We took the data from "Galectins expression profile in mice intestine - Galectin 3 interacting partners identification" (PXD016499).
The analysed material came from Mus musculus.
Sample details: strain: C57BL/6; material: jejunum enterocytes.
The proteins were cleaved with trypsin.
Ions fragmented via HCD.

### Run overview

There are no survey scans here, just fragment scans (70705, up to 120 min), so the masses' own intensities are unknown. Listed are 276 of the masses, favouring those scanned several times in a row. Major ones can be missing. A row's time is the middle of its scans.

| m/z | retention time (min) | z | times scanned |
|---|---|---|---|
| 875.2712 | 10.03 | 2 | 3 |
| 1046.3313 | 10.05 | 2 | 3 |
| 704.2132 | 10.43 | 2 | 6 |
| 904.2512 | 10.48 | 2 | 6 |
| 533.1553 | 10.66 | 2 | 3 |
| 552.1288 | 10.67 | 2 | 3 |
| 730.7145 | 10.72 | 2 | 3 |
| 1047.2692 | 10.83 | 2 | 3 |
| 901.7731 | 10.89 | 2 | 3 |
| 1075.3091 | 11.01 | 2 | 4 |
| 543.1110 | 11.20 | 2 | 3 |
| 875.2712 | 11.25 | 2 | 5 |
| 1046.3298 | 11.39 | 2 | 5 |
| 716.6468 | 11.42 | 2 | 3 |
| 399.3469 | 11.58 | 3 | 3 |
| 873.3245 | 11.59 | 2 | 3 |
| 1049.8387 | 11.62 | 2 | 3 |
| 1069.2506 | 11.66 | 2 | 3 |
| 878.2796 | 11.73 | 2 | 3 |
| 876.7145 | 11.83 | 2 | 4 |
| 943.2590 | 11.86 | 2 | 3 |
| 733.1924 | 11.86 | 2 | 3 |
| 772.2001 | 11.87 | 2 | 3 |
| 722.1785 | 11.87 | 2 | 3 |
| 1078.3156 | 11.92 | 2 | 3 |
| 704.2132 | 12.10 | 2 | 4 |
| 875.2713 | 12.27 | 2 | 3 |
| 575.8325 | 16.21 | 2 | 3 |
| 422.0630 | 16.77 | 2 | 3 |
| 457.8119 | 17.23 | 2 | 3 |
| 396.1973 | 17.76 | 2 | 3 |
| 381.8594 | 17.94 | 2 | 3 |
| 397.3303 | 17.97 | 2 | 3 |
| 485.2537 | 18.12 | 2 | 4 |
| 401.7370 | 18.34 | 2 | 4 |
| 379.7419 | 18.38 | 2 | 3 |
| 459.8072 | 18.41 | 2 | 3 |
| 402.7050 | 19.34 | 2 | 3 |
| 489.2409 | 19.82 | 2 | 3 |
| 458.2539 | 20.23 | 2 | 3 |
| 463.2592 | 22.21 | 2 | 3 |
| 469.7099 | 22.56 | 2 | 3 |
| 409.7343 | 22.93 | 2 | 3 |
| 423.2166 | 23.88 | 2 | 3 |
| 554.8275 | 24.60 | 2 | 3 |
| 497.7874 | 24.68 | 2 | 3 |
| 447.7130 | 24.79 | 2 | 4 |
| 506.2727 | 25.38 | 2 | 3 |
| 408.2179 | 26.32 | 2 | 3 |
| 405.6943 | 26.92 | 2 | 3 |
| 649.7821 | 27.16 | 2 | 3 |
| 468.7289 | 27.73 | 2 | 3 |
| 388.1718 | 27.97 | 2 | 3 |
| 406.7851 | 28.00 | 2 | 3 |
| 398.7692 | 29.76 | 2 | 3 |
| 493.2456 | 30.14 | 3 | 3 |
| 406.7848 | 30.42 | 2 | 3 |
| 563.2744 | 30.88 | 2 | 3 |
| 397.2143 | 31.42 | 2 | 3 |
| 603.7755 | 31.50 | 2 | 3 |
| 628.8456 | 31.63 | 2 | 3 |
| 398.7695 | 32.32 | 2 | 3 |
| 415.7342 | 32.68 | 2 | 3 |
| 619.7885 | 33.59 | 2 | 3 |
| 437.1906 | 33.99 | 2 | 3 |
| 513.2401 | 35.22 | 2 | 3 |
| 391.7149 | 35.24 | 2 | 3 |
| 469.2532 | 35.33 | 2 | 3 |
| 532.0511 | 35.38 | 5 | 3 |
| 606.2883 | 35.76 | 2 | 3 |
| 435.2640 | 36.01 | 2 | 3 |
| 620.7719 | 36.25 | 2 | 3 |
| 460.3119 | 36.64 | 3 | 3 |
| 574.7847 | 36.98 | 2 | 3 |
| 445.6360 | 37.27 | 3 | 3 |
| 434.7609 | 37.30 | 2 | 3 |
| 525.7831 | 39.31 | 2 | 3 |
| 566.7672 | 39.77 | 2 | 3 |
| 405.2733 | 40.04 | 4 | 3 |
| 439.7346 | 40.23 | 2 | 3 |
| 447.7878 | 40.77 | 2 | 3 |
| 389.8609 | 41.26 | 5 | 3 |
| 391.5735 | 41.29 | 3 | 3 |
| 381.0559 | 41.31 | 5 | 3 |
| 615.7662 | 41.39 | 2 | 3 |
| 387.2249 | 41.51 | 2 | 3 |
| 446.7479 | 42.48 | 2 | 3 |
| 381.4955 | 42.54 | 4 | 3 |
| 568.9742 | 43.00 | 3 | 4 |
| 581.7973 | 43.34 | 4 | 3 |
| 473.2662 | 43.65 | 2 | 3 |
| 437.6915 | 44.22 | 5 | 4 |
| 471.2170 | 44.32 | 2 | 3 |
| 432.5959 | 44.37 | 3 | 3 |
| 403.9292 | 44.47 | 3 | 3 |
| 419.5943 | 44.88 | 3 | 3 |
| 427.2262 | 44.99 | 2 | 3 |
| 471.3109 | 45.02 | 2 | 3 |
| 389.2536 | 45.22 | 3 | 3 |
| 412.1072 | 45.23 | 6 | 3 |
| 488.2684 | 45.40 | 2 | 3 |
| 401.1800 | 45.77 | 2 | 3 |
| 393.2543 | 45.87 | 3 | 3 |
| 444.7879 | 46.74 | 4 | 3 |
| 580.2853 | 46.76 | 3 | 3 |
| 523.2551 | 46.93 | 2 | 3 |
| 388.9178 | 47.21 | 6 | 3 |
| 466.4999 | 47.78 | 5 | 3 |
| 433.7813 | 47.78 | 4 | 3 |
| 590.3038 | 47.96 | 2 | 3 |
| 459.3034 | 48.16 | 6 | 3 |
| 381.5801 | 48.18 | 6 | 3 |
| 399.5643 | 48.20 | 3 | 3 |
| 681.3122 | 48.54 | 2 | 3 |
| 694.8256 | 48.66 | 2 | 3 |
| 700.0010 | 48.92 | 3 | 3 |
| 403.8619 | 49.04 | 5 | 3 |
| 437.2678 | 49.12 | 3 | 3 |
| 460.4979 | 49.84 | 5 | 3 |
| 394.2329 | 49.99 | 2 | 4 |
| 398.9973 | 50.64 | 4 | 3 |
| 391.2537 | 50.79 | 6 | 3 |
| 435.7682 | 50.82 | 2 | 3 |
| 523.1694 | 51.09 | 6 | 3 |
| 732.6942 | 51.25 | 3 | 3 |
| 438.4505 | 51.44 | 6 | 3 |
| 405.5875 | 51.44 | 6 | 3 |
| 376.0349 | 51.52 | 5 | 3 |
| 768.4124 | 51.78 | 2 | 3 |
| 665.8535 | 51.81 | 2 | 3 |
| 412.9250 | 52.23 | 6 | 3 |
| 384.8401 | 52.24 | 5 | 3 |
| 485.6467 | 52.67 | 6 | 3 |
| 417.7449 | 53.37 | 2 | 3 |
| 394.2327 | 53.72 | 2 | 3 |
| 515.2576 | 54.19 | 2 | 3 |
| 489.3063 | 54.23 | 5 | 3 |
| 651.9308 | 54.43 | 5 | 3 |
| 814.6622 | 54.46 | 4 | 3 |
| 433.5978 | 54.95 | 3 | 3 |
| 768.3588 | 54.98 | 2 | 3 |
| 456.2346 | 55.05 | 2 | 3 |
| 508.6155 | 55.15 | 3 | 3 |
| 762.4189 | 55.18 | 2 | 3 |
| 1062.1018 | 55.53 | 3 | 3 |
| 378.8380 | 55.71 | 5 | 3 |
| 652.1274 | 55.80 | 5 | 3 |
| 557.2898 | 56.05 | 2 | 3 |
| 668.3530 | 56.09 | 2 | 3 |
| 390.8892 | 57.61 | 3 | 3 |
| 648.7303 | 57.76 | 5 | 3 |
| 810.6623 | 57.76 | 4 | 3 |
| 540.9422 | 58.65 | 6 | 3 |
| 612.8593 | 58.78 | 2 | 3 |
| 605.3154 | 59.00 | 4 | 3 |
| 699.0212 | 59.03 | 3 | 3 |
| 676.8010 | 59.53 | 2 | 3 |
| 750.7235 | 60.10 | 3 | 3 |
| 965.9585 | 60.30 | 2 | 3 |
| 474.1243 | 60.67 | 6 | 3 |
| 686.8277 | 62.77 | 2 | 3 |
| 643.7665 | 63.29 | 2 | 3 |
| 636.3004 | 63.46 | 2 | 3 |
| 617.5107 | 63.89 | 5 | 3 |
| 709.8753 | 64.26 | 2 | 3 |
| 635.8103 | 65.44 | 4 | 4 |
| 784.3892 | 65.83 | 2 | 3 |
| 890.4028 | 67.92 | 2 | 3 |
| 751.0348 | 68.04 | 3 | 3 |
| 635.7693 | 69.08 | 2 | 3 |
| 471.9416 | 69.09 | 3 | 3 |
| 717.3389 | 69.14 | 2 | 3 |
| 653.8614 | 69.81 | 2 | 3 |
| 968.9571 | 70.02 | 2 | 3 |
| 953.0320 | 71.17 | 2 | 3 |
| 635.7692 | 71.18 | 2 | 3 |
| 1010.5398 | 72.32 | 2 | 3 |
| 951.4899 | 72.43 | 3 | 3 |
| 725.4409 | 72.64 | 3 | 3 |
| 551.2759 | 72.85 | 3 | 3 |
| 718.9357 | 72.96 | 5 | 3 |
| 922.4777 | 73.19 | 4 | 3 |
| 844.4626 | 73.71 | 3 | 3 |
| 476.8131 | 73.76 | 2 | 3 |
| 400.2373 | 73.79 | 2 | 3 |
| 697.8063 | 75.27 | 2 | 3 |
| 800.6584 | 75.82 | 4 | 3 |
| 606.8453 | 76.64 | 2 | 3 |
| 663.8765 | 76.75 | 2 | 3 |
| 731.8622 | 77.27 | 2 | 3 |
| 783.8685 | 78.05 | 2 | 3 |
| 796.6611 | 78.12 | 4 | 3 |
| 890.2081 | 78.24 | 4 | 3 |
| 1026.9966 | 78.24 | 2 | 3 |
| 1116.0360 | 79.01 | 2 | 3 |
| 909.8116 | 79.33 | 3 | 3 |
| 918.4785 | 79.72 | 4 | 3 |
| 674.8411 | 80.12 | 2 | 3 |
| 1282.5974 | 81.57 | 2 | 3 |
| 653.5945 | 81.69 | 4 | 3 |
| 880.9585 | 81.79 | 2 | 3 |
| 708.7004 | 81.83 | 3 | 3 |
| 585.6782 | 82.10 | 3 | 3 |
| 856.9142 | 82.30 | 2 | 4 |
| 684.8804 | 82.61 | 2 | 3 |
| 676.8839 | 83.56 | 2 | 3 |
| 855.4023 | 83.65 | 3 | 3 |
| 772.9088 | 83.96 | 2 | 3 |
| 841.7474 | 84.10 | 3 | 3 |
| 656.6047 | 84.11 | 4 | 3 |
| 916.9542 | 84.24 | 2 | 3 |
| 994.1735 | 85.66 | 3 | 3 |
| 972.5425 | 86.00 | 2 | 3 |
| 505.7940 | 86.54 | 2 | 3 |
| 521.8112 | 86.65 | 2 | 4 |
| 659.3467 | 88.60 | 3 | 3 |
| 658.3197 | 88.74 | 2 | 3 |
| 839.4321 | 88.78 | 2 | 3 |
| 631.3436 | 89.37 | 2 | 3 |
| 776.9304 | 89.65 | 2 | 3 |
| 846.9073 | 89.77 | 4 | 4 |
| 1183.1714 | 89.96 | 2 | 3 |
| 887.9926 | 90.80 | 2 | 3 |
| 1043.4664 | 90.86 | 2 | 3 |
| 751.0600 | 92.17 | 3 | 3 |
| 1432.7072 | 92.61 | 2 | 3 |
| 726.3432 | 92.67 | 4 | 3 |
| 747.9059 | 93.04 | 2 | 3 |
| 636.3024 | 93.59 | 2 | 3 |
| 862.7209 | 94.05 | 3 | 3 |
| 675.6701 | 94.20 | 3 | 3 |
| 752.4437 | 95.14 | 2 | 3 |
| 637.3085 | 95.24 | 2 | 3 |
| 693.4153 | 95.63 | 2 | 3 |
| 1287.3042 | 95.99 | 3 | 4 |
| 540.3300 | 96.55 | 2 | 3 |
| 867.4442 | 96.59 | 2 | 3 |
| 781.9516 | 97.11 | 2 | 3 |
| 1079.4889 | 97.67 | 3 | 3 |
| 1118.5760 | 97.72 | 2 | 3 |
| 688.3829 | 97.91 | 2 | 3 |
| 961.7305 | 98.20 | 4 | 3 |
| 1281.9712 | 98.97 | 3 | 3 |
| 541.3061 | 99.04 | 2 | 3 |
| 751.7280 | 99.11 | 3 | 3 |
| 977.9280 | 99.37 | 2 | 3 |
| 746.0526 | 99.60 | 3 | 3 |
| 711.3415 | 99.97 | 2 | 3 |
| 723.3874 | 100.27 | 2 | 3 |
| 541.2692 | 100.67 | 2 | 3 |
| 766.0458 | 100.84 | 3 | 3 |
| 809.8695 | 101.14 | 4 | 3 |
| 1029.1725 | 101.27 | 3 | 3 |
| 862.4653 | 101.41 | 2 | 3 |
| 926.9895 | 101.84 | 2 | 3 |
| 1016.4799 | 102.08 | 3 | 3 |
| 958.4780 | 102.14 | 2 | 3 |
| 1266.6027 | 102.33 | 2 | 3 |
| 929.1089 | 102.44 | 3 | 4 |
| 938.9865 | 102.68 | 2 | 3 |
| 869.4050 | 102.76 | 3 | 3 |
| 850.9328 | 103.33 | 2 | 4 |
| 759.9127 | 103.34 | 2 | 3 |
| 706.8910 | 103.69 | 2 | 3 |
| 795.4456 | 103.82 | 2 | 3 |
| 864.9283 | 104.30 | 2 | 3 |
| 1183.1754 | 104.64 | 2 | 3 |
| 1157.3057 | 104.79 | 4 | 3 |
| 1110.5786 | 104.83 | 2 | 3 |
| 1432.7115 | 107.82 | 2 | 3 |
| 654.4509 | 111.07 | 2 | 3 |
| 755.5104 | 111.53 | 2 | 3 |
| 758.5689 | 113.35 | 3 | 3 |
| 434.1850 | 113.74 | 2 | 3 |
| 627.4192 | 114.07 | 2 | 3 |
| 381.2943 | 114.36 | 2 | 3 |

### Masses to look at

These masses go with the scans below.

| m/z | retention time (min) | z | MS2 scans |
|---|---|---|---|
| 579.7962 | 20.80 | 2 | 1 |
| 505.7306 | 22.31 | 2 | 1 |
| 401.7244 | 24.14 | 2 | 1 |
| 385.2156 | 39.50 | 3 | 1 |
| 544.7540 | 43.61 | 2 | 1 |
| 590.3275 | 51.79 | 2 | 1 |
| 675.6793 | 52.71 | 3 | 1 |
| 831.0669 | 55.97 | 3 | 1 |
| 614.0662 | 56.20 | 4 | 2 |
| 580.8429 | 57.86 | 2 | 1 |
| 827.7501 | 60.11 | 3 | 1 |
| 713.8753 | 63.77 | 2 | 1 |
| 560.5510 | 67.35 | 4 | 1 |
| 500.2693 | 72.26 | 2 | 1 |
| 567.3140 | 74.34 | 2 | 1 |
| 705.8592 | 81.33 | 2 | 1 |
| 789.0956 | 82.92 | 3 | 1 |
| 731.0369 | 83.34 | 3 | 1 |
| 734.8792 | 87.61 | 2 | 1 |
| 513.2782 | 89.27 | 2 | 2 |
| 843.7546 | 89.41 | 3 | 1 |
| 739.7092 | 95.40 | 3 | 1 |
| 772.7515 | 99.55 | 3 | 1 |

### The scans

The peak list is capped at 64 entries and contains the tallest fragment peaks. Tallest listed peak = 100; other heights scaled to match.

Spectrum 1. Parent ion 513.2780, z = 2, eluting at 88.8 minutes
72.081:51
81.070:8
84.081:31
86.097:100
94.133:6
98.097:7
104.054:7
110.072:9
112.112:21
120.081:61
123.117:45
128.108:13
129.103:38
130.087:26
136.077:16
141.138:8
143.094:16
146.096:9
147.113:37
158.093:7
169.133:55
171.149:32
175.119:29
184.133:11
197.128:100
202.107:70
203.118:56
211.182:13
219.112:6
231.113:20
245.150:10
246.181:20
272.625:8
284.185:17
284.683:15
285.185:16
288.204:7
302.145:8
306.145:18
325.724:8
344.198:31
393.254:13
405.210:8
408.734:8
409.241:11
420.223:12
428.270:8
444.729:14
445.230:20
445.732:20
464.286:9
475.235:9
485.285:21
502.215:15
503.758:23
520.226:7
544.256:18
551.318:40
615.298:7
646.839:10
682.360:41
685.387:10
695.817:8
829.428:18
Best candidate: (+26)-LGFMSAFVK
Posterior probability: 90%
Ions assigned:
72.08  immonium V
84.08  immonium K-NH3
86.10  immonium L/I
104.05  immonium M
112.11  a1
120.08  immonium F
129.10  y1-H2O
130.09  y1-NH3
147.11  y1
169.13  a2
197.13  b2
219.11  internal AF
246.18  y2
306.15  internal SAF
344.20  b3
405.21  internal SAFV
464.29  y4
475.24  b4
544.26  b5-H2O
551.32  y5
615.30  b6-H2O
682.36  y6
829.43  y7

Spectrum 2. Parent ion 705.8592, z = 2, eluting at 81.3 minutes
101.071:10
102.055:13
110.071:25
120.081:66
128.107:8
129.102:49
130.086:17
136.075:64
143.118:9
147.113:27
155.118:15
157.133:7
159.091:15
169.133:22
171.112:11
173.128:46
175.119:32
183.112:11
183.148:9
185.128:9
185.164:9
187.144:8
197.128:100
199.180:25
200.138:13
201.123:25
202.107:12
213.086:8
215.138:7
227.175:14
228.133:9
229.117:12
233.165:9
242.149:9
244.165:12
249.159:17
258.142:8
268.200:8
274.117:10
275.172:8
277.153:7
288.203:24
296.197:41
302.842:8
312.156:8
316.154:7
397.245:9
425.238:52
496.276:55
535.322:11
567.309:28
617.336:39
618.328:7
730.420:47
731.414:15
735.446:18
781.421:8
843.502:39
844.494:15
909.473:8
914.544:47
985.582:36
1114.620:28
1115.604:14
Best candidate: SLDWQM(ox)VFLQK
Posterior probability: 99%
Ions assigned:
101.07  immonium Q
120.08  immonium F
129.10  y1-H2O
130.09  y1-NH3
147.11  y1
159.09  immonium W
173.13  a2
183.11  b2-H2O
201.12  b2
258.14  y2-NH3
275.17  y2
316.15  b3
535.32  y4
781.42  y6
909.47  y7

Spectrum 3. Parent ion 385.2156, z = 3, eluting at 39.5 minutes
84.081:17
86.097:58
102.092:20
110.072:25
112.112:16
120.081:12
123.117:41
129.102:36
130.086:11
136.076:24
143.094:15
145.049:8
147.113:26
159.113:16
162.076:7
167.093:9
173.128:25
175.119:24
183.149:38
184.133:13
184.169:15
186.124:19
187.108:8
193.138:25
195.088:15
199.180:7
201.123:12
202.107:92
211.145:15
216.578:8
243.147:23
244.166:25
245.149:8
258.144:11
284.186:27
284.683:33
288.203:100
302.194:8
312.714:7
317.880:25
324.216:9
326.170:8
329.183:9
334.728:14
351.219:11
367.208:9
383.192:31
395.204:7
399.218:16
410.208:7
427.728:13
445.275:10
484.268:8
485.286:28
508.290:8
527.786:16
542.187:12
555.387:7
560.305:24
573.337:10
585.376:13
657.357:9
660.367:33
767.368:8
Best candidate: VSLGHSVADLR
Posterior probability: 99%
Ions assigned:
86.10  immonium L/I
110.07  immonium H
159.11  a2
175.12  y1
187.11  b2
258.14  internal SLG
288.20  y2
395.20  internal SLGH
399.22  y7 2+
427.73  y8 2+
484.27  y9 2+
527.79  y10 2+
573.34  y5
660.37  y6

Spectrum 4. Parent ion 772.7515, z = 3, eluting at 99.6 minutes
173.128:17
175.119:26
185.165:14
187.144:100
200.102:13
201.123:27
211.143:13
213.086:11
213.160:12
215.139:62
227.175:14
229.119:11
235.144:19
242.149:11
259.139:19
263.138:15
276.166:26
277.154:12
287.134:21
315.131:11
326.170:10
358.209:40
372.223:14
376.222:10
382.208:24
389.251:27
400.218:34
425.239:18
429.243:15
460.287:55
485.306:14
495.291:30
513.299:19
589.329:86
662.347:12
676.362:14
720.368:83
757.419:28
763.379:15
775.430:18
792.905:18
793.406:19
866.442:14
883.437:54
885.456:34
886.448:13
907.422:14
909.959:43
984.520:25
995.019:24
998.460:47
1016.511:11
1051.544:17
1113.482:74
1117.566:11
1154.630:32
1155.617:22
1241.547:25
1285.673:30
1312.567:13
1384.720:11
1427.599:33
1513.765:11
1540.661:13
Best candidate: TLLGLSFAEVMGLVANRDAPGGK
Posterior probability: 99%
Ions assigned:
187.14  a2
215.14  b2
358.21  y4
429.24  y5
792.91  y16 2+
793.41  y16 2+ iso1
866.44  y17 2+
885.46  y9
909.96  y18 2+
984.52  y10
995.02  y20 2+
1051.54  y21 2+
1154.63  y12
1285.67  y13
1384.72  y14
1513.77  y15
Likely also present: GTGALIYVIDAQDDYMEALTR (3+, m/z 772.38): y1 175.12, y2 276.17, b4 287.13, y3 389.25, b5 400.22, y4 460.29, b6 513.30, y5 589.33, b7 676.36, y6 720.37, b8 775.43, y7 883.44, y8 998.46, y9 1113.48, y10 1241.55, y12 1427.60

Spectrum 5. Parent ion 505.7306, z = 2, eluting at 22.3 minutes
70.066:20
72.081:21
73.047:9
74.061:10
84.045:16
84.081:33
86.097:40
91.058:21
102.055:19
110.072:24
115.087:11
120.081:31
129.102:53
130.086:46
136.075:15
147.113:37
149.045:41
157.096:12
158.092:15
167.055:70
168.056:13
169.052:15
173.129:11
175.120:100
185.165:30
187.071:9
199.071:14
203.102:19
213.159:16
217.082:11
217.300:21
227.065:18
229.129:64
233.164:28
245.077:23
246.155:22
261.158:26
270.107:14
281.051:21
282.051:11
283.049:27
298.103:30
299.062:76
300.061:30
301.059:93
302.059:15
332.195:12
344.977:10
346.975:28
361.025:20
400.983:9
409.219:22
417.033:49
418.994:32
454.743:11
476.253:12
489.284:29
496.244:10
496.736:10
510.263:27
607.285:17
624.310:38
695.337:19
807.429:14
Best candidate: EDAANTYAR
Posterior probability: 99%
Ions assigned:
74.06  immonium T
84.05  immonium E-H2O
102.06  a1
136.08  immonium Y
158.09  y1-NH3
175.12  y1
217.08  a2
227.07  b2-H2O
229.13  y2-NH3
245.08  b2
246.16  y2
298.10  b3-H2O
409.22  y3
510.26  y4
607.29  y5-NH3
624.31  y5
695.34  y6

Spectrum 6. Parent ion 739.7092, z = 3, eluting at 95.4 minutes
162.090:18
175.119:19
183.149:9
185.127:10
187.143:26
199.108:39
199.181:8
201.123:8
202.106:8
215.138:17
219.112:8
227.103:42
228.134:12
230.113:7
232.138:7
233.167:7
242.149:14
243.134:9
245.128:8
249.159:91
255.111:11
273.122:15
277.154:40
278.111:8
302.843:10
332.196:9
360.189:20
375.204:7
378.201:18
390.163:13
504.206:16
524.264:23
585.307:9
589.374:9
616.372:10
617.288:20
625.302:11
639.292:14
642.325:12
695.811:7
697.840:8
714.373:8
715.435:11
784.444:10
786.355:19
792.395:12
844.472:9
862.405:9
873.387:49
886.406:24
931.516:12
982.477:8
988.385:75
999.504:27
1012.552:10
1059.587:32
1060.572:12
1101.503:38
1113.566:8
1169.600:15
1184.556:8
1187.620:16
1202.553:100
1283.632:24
Best candidate: (+26)-EAYNLFAVNGILFNHESPR
Posterior probability: 90%
Ions assigned:
175.12  y1
199.11  a2
227.10  b2
332.20  internal LFA
390.16  b3
504.21  b4
585.31  y10 2+
617.29  b5
625.30  y5
642.33  y11 2+
792.40  y14-NH3 2+
886.41  y7
982.48  y8-NH3
999.50  y8
1169.60  y10
1283.63  y11

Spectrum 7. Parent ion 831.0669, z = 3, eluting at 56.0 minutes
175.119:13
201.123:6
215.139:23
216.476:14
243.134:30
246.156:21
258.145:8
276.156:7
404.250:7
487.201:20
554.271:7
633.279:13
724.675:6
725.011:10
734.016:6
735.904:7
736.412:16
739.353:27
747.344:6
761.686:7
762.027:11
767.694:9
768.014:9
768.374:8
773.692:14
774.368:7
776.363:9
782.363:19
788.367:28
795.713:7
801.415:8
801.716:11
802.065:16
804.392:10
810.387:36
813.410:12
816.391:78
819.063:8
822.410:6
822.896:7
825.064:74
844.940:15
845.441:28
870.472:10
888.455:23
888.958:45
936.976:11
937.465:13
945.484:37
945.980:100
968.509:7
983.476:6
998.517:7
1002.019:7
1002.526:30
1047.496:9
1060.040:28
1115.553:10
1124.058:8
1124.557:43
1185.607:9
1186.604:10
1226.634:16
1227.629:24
Best candidate: RIQEITEQLDITTSEYEKEK with a calcium ion in place of two protons (+37.947 Da); the site is not settled
Posterior probability: 40%
Ions assigned:
258.15  y2-H2O
276.16  y2
404.25  y3
633.28  y10 2+
747.34  y12 2+
825.06  p-H2O 3+
870.47  b7
998.52  b8
1047.50  y17 2+
1226.63  b10
1227.63  b10 iso1

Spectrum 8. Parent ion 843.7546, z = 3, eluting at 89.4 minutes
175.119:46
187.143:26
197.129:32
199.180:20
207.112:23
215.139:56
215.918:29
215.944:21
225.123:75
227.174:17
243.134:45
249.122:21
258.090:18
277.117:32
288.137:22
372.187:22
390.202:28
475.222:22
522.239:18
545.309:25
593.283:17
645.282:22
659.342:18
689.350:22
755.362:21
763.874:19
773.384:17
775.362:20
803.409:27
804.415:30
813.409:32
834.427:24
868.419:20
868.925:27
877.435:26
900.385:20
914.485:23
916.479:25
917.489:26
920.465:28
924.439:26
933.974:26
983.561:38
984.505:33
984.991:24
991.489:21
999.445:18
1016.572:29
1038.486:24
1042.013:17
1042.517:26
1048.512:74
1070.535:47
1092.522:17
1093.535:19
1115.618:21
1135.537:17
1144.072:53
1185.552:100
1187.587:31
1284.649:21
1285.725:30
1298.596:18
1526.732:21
Best candidate: (ac)-LSFGDTLQVQNVHGAFNALGGADR
Posterior probability: 85%
Ions assigned:
175.12  y1
215.14  a2
225.12  b2-H2O
243.13  b2
372.19  b3-H2O
390.20  b3
475.22  y5
593.28  y12 2+
645.28  b6-H2O
659.34  y7
755.36  y15-NH3 2+
763.87  y15 2+
773.38  y8
804.42  y16-H2O 2+
813.41  y16 2+
868.42  y17-H2O 2+
868.93  y17-NH3 2+
877.44  y17 2+
920.47  y9
933.97  y18 2+
984.51  y19 2+
991.49  y10
1042.01  y20 2+
1042.52  y20 2+ iso1
1048.51  y11
1070.54  y21 2+
1135.54  y22-NH3 2+
1144.07  y22 2+
1187.59  y23 2+
1284.65  y13
1526.73  y15

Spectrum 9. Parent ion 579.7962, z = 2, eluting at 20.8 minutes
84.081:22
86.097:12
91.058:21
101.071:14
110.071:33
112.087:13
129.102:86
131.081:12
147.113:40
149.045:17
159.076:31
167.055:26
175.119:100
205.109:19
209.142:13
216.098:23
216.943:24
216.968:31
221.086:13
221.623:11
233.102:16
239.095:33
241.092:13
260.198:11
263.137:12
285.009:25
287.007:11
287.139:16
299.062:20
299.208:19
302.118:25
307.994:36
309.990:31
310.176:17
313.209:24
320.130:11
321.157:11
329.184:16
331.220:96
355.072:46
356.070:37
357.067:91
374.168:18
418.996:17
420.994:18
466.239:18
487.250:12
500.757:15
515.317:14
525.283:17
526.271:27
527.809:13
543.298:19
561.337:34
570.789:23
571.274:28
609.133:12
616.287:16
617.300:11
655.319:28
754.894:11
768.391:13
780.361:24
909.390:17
Best candidate: SASQLEPDRR
Posterior probability: 98%
Ions assigned:
86.10  immonium L/I
101.07  immonium Q
112.09  immonium R-NH3
131.08  a2
159.08  b2
175.12  y1
313.21  y2-H2O
329.18  internal SQL
331.22  y2
374.17  b4
487.25  b5
500.76  y8 2+
525.28  y4-H2O
526.27  y4-NH3
543.30  y4
570.79  p-H2O 2+
616.29  b6
655.32  y5-NH3
768.39  y6-NH3

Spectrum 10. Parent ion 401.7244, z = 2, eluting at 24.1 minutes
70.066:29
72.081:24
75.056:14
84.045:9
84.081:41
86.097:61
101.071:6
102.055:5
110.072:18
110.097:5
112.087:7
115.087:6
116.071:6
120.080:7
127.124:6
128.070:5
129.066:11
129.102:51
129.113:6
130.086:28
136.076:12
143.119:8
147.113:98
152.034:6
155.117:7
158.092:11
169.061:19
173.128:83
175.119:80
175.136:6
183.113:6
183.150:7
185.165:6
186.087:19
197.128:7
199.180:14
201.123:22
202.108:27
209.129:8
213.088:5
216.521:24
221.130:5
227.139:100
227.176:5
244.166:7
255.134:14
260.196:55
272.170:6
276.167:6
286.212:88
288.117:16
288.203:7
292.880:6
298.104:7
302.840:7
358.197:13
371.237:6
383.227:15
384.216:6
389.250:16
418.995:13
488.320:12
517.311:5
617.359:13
Best candidate: GQEVLTR
Posterior probability: 95%
Ions assigned:
72.08  immonium V
84.05  immonium E-H2O
86.10  immonium L/I
101.07  immonium Q
102.06  immonium E
112.09  immonium R-NH3
129.11  immonium R
158.09  a2
169.06  b2-NH3
175.12  y1
186.09  b2
276.17  y2
298.10  b3-NH3
371.24  y3-H2O
389.25  y3
488.32  y4
617.36  y5

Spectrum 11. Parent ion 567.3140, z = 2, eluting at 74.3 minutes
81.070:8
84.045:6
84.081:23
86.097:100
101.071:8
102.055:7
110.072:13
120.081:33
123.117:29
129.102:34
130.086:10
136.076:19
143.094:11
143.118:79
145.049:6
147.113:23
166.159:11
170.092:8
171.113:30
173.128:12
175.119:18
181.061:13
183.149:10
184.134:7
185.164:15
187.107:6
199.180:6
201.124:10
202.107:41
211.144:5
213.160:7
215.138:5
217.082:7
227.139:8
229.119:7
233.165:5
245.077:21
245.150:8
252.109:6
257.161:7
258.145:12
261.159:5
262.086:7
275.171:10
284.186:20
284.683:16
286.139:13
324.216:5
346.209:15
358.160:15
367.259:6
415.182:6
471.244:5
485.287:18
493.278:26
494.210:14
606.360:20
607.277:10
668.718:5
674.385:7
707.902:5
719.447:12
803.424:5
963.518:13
Best candidate: GLDELIFAQK
Posterior probability: 99%
Ions assigned:
84.05  immonium E-H2O
84.08  immonium K-NH3
86.10  immonium L/I
101.07  immonium Q
102.06  immonium E
120.08  immonium F
129.10  y1-H2O
130.09  y1-NH3
143.12  a2
147.11  y1
171.11  b2
201.12  internal LD-CO
217.08  internal DE-CO
229.12  internal LD
233.17  internal IF-CO
245.08  internal DE
257.16  y2-H2O
258.15  a3
261.16  internal IF
275.17  y2
286.14  b3
346.21  y3
358.16  internal LDE
415.18  b4
471.24  internal LDEL
493.28  y4
606.36  y5
719.45  y6
963.52  y8

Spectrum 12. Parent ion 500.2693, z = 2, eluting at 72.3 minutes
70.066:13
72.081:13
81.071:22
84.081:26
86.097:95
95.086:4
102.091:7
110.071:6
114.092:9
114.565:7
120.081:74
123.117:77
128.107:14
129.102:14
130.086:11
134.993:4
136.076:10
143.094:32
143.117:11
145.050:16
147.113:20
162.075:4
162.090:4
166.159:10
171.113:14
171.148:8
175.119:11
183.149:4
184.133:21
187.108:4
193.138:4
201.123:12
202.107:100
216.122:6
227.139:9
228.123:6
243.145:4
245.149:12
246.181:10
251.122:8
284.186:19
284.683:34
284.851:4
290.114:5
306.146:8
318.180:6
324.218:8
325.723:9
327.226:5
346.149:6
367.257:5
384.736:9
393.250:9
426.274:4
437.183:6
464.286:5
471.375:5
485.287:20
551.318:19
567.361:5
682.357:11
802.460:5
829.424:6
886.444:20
Compared with scan 1, the neutral mass is about 26.02 Da lighter. Shared peaks include scan 1's y1, y2, y4, y5, y6 and y7. Moved by the same mass: that scan's b2 to 171.11, b3 to 318.18.
Best candidate: LGFMSAFVK
Posterior probability: 99%
Ions assigned:
72.08  immonium V
84.08  immonium K-NH3
86.10  immonium L/I
120.08  immonium F
129.10  y1-H2O
130.09  y1-NH3
143.12  a2
147.11  y1
171.11  b2
246.18  y2
290.11  internal MSA
306.15  internal SAF
318.18  b3
393.25  y3
437.18  internal FMSA
464.29  y4
551.32  y5
682.36  y6
829.42  y7
886.44  y8

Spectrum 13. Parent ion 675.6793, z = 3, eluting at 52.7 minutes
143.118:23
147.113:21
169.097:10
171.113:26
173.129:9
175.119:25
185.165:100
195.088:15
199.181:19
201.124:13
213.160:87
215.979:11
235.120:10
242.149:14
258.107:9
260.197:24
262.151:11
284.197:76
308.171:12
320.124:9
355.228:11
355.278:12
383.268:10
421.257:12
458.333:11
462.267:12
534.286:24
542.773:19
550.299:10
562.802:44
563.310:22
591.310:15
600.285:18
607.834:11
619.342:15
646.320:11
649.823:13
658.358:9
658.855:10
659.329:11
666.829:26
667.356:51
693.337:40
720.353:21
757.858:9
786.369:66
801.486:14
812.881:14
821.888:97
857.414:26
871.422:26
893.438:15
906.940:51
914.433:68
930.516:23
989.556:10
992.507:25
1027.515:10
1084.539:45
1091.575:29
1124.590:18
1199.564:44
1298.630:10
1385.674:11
Best candidate: LVAVAGESVDGLGHEETVSR
Posterior probability: 99%
Ions assigned:
143.12  internal VA-CO
171.11  internal VA
173.13  internal TV-CO
175.12  y1
185.17  a2
195.09  internal GH
201.12  internal TV
213.16  b2
242.15  internal AVA
258.11  internal AGE
262.15  y2
284.20  b3
308.17  internal LGH
383.27  b4
462.27  y4
542.77  y10 2+
591.31  y5
600.29  y11 2+
649.82  y12 2+
693.34  y13 2+
720.35  y6
757.86  y14 2+
786.37  y15 2+
812.88  y16-H2O 2+
821.89  y16 2+
857.41  y7
871.42  y17 2+
906.94  y18 2+
914.43  y8
1027.52  y9
1084.54  y10
1199.56  y11
1298.63  y12
1385.67  y13

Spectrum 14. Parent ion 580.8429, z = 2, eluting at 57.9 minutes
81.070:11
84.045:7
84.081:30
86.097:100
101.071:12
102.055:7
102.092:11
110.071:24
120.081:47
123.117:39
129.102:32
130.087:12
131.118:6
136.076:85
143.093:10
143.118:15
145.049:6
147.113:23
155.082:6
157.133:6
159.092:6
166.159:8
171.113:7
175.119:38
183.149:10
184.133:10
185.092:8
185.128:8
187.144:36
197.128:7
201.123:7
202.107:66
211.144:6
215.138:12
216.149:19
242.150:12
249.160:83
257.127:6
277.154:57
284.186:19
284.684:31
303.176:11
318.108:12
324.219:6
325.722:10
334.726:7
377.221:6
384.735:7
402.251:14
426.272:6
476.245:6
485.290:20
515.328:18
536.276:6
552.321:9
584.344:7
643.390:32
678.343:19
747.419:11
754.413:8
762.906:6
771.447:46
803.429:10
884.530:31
Best candidate: LYIQQIVQR
Posterior probability: 99%
Ions assigned:
84.05  immonium Q-NH3
86.10  immonium L/I
101.07  immonium Q
136.08  immonium Y
175.12  y1
242.15  internal IQ
249.16  a2
277.15  b2
303.18  y2
402.25  y3
515.33  y4
643.39  y5
754.41  y6-NH3
771.45  y6
884.53  y7

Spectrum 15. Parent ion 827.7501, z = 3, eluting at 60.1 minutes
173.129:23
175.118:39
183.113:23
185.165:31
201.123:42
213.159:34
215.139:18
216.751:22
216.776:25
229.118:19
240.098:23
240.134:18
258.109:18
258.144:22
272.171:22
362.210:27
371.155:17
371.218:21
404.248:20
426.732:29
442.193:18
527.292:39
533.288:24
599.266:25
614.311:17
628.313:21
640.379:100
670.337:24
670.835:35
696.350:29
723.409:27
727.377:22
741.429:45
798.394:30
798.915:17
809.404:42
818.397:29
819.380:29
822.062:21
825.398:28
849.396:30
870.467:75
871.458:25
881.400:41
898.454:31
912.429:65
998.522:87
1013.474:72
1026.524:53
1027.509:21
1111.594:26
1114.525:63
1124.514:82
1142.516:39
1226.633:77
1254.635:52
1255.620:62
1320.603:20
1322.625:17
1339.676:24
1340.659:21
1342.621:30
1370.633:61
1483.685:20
Best candidate: RIQEITEQLDIT(fo)TSEYEKEK
Posterior probability: 85%
Ions assigned:
201.12  internal LD-CO
215.14  internal IT
229.12  internal LD
240.10  internal QE-H2O
258.11  internal QE
258.14  y2-H2O
362.21  b6-H2O 2+
371.22  b6 2+
404.25  y3
426.73  b7-H2O 2+
527.29  b4
533.29  y4
628.31  y10 2+
640.38  b5
696.35  y5
723.41  b6-H2O
741.43  b6
822.06  p-NH3 3+
825.40  y6
870.47  b7
912.43  y7
998.52  b8
1013.47  y8
1111.59  b9
1124.51  y9-H2O
1142.52  y9
1226.63  b10
1255.62  y10
1370.63  y11

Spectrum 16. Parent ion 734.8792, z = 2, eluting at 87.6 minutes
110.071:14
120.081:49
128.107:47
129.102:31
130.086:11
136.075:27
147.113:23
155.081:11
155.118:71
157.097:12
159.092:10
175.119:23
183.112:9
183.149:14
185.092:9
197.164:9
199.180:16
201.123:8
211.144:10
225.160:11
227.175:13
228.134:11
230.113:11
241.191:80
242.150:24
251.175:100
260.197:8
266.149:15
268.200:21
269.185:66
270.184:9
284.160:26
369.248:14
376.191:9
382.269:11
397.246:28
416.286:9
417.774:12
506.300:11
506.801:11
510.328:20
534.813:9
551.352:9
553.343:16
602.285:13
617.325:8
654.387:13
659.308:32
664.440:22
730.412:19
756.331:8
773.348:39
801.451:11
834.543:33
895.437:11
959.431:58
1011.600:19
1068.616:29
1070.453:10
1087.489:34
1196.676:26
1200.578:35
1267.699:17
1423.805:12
Best candidate: (ac)-LIIQWNGPESNR
Posterior probability: 80%
Ions assigned:
128.11  a1
155.08  internal GP
159.09  immonium W
175.12  y1
199.18  internal II-CO
227.18  internal II
241.19  a2
242.15  internal IQ
251.18  b2-H2O
269.19  b2
376.19  y3
382.27  b3
510.33  b4
602.29  y5
659.31  y6
756.33  y7-NH3
773.35  y7
959.43  y8
1070.45  y9-NH3
1087.49  y9
1200.58  y10

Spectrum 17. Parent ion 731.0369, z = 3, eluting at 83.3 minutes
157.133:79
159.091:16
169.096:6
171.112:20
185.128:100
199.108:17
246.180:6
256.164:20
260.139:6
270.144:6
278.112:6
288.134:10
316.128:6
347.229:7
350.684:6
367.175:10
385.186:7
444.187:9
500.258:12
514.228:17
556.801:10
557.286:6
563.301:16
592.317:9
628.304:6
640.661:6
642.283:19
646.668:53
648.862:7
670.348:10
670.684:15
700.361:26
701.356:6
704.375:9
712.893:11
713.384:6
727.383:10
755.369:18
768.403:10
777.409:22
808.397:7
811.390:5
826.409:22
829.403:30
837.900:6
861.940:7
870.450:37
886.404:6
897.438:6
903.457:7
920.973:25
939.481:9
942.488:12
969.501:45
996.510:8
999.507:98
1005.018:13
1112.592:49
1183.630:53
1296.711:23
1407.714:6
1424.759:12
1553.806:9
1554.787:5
Best candidate: EAYNLFAVNGILFNHESPR
Posterior probability: 60%
Ions assigned:
500.26  y8 2+
556.80  y9 2+
727.38  y13 2+
999.51  y8
1112.59  y9

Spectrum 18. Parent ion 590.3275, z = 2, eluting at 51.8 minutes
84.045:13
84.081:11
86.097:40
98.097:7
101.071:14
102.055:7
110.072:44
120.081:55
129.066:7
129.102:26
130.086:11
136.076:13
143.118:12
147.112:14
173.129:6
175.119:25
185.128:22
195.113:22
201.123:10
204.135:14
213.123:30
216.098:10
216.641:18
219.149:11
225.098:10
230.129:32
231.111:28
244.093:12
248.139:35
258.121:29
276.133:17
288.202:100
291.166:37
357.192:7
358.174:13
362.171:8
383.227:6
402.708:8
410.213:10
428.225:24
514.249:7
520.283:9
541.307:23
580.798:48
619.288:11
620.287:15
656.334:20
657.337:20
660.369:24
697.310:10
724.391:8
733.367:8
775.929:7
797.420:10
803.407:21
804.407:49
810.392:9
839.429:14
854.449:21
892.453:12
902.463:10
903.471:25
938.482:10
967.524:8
Against scan 3, this peptide measures about 26.02 Da heavier. Recurring here: scan 3's y1, y2 and y6. Shifted by that mass: scan 3's b2 to 213.12.
Best candidate: (+26)-VSLGHSVADLR
Posterior probability: 80%
Ions assigned:
86.10  immonium L/I
98.10  a1
110.07  immonium H
175.12  y1
185.13  a2
195.11  b2-H2O
213.12  b2
288.20  y2
383.23  b4
520.28  b5
660.37  y6
797.42  y7
854.45  y8
892.45  b9
967.52  y9

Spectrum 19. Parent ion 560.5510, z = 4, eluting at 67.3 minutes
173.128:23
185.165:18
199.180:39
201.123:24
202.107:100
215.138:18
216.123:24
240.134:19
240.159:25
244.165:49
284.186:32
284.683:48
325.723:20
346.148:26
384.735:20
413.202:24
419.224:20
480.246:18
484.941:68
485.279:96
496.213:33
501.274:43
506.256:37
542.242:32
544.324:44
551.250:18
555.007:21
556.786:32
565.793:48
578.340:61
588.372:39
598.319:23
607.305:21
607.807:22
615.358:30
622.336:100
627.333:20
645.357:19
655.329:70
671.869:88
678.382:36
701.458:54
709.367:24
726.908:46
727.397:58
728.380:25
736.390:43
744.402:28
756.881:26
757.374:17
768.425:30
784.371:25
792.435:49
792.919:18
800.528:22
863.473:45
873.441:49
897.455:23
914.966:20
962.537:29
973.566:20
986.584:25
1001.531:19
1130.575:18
Best candidate: IPSLDELEVIEKEEAGSRPK
Posterior probability: 99%
Ions assigned:
244.17  y2
413.20  internal PSLD
501.27  y9 2+
542.24  internal PSLDE
544.32  y5
556.79  y10-H2O 2+
565.79  y10 2+
615.36  y6
622.34  y11 2+
627.33  a6
655.33  b6
671.87  y12 2+
709.37  y19 3+
736.39  y13 2+
744.40  y7
873.44  y8
897.46  b8
914.97  y16 2+
1001.53  y9
1130.58  y10

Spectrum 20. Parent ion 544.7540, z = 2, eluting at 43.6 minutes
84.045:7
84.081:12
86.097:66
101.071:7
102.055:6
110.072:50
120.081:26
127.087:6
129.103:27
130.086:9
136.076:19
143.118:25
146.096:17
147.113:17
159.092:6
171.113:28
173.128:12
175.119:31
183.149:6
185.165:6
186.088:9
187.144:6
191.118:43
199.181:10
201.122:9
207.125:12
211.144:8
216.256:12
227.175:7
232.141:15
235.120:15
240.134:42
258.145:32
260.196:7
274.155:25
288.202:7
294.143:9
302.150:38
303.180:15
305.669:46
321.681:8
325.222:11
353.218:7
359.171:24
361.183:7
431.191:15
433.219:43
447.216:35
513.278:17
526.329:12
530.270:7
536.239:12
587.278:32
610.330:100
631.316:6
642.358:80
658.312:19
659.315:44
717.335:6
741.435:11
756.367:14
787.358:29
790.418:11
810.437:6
Best candidate: (+26)-FQEAPEEGR
Posterior probability: 85%
Ions assigned:
84.05  immonium E-H2O
101.07  immonium Q
102.06  immonium E
120.08  immonium F
146.10  a1
175.12  y1
232.14  y2
274.16  a2
294.14  y5 2+
302.15  b2
361.18  y3
431.19  b3
536.24  p-NH3 2+
587.28  y5
658.31  y6
787.36  y7

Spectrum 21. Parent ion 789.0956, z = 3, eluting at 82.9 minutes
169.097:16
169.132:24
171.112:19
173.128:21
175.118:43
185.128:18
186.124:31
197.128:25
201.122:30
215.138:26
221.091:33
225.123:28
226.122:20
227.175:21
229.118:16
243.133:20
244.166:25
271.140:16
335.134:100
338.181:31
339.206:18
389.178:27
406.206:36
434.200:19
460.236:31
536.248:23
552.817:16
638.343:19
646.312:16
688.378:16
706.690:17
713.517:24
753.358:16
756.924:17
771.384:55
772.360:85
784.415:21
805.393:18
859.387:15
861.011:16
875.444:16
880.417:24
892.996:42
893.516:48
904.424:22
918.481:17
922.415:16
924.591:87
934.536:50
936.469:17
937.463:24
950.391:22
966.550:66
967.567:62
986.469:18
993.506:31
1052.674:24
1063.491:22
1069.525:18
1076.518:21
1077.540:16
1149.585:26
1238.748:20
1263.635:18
Best candidate: YGNVFSLQM(ox)AWKPVVVVNGLK
Posterior probability: 90%
Ions assigned:
221.09  b2
271.14  internal GNV
335.13  b3
406.21  a4
434.20  b4
861.01  y16-CH4SO 2+
893.00  y16 2+
918.48  b16 2+
924.59  y9
934.54  y17-CH4SO 2+
966.55  y17 2+
1052.67  y10
1238.75  y11

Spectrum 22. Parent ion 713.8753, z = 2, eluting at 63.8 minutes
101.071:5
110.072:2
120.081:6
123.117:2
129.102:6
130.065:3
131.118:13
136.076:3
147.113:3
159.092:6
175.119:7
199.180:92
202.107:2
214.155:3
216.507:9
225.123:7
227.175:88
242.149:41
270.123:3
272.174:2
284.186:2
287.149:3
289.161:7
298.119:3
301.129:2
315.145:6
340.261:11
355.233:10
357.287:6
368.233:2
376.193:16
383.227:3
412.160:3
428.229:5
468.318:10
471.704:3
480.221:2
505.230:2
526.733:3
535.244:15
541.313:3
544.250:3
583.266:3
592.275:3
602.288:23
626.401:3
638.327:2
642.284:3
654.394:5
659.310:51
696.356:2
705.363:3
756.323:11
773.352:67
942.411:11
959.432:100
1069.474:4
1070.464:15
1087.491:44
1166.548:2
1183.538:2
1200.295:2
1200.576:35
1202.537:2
Best candidate: LIIQWNGPESNR
Posterior probability: 99%
Ions assigned:
101.07  immonium Q
159.09  immonium W
175.12  y1
199.18  a2
214.16  internal IQ-CO
227.18  b2
242.15  internal IQ
287.15  internal QW-CO
289.16  y2
301.13  internal WN
315.15  internal QW
340.26  b3
355.23  internal IIQ
376.19  y3
428.23  internal IQW
468.32  b4
471.70  y8-NH3 2+
480.22  y8 2+
505.23  y4
535.24  y9-H2O 2+
541.31  internal IIQW
544.25  y9 2+
592.28  y10-NH3 2+
602.29  y5
626.40  a5
642.28  y6-NH3
654.39  b5
659.31  y6
705.36  p-NH3 2+
756.32  y7-NH3
773.35  y7
942.41  y8-NH3
959.43  y8
1069.47  y9-H2O
1070.46  y9-NH3
1087.49  y9
1183.54  y10-NH3
1200.58  y10

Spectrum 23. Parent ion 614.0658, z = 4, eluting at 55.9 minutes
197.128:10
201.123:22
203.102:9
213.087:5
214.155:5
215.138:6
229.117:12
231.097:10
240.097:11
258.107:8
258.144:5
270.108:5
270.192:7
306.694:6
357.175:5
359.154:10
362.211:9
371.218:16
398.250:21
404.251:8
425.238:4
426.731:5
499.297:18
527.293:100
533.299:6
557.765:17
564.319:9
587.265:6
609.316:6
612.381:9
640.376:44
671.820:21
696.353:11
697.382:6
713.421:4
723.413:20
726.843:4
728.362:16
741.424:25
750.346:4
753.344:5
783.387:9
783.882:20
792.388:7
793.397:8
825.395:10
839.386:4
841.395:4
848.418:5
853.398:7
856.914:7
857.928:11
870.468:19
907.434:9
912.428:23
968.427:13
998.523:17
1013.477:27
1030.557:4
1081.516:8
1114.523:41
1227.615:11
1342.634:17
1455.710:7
Against scan 15, this peptide measures about 27.99 Da lighter. Shared peaks include scan 15's b6 2+, b7, b8, y3, y5, y6, y7 and y8. Shifted by that mass: scan 15's y9 to 1114.52, y10 to 1227.62, y11 to 1342.63.
Best candidate: RIQEITEQLDITTSEYEKEK
Posterior probability: 99%
Ions assigned:
197.13  internal IT-H2O
201.12  internal LD-CO
203.10  internal TT
213.09  internal TE-H2O
215.14  internal IT
229.12  internal LD
231.10  internal TE
240.10  internal QE-H2O
258.11  internal QE
258.14  y2-H2O
270.19  b2
357.18  internal QLD
359.15  internal TEQ
362.21  b6-H2O 2+
371.22  b6 2+
398.25  b3
404.25  y3
426.73  b7-H2O 2+
499.30  a4
527.29  b4
557.77  y9 2+
612.38  a5
640.38  b5
671.82  y11 2+
696.35  y5
723.41  b6-H2O
728.36  y12 2+
741.42  b6
783.39  y13-H2O 2+
783.88  y13-NH3 2+
792.39  y13 2+
825.40  y6
856.91  y14 2+
870.47  b7
907.43  y15 2+
912.43  y7
998.52  b8
1013.48  y8
1114.52  y9
1227.62  y10
1342.63  y11
1455.71  y12

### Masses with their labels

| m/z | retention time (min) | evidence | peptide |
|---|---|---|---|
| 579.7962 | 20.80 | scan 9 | SASQLEPDRR |
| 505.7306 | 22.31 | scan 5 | EDAANTYAR |
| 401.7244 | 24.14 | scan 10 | GQEVLTR |
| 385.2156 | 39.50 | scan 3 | VSLGHSVADLR |
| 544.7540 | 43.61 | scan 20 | (+26)-FQEAPEEGR |
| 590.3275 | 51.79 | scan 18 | (+26)-VSLGHSVADLR (uncertain) |
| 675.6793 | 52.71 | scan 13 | LVAVAGESVDGLGHEETVSR |
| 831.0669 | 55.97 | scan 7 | RIQEITEQLDITTSEYEKEK with a calcium ion in place of two protons (+37.947 Da); the site is not settled (only a guess) |
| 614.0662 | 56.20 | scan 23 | RIQEITEQLDITTSEYEKEK |
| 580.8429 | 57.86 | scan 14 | LYIQQIVQR |
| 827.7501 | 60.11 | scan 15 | RIQEITEQLDIT(fo)TSEYEKEK |
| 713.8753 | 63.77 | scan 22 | LIIQWNGPESNR |
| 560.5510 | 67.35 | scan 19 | IPSLDELEVIEKEEAGSRPK |
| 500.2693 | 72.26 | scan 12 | LGFMSAFVK |
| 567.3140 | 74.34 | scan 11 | GLDELIFAQK |
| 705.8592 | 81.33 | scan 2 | SLDWQM(ox)VFLQK |
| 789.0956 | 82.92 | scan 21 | YGNVFSLQM(ox)AWKPVVVVNGLK |
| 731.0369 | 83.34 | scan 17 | EAYNLFAVNGILFNHESPR (uncertain) |
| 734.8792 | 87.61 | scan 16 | (ac)-LIIQWNGPESNR (uncertain) |
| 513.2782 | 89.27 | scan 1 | (+26)-LGFMSAFVK |
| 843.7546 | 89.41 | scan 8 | (ac)-LSFGDTLQVQNVHGAFNALGGADR |
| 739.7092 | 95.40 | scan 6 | (+26)-EAYNLFAVNGILFNHESPR |
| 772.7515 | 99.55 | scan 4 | TLLGLSFAEVMGLVANRDAPGGK |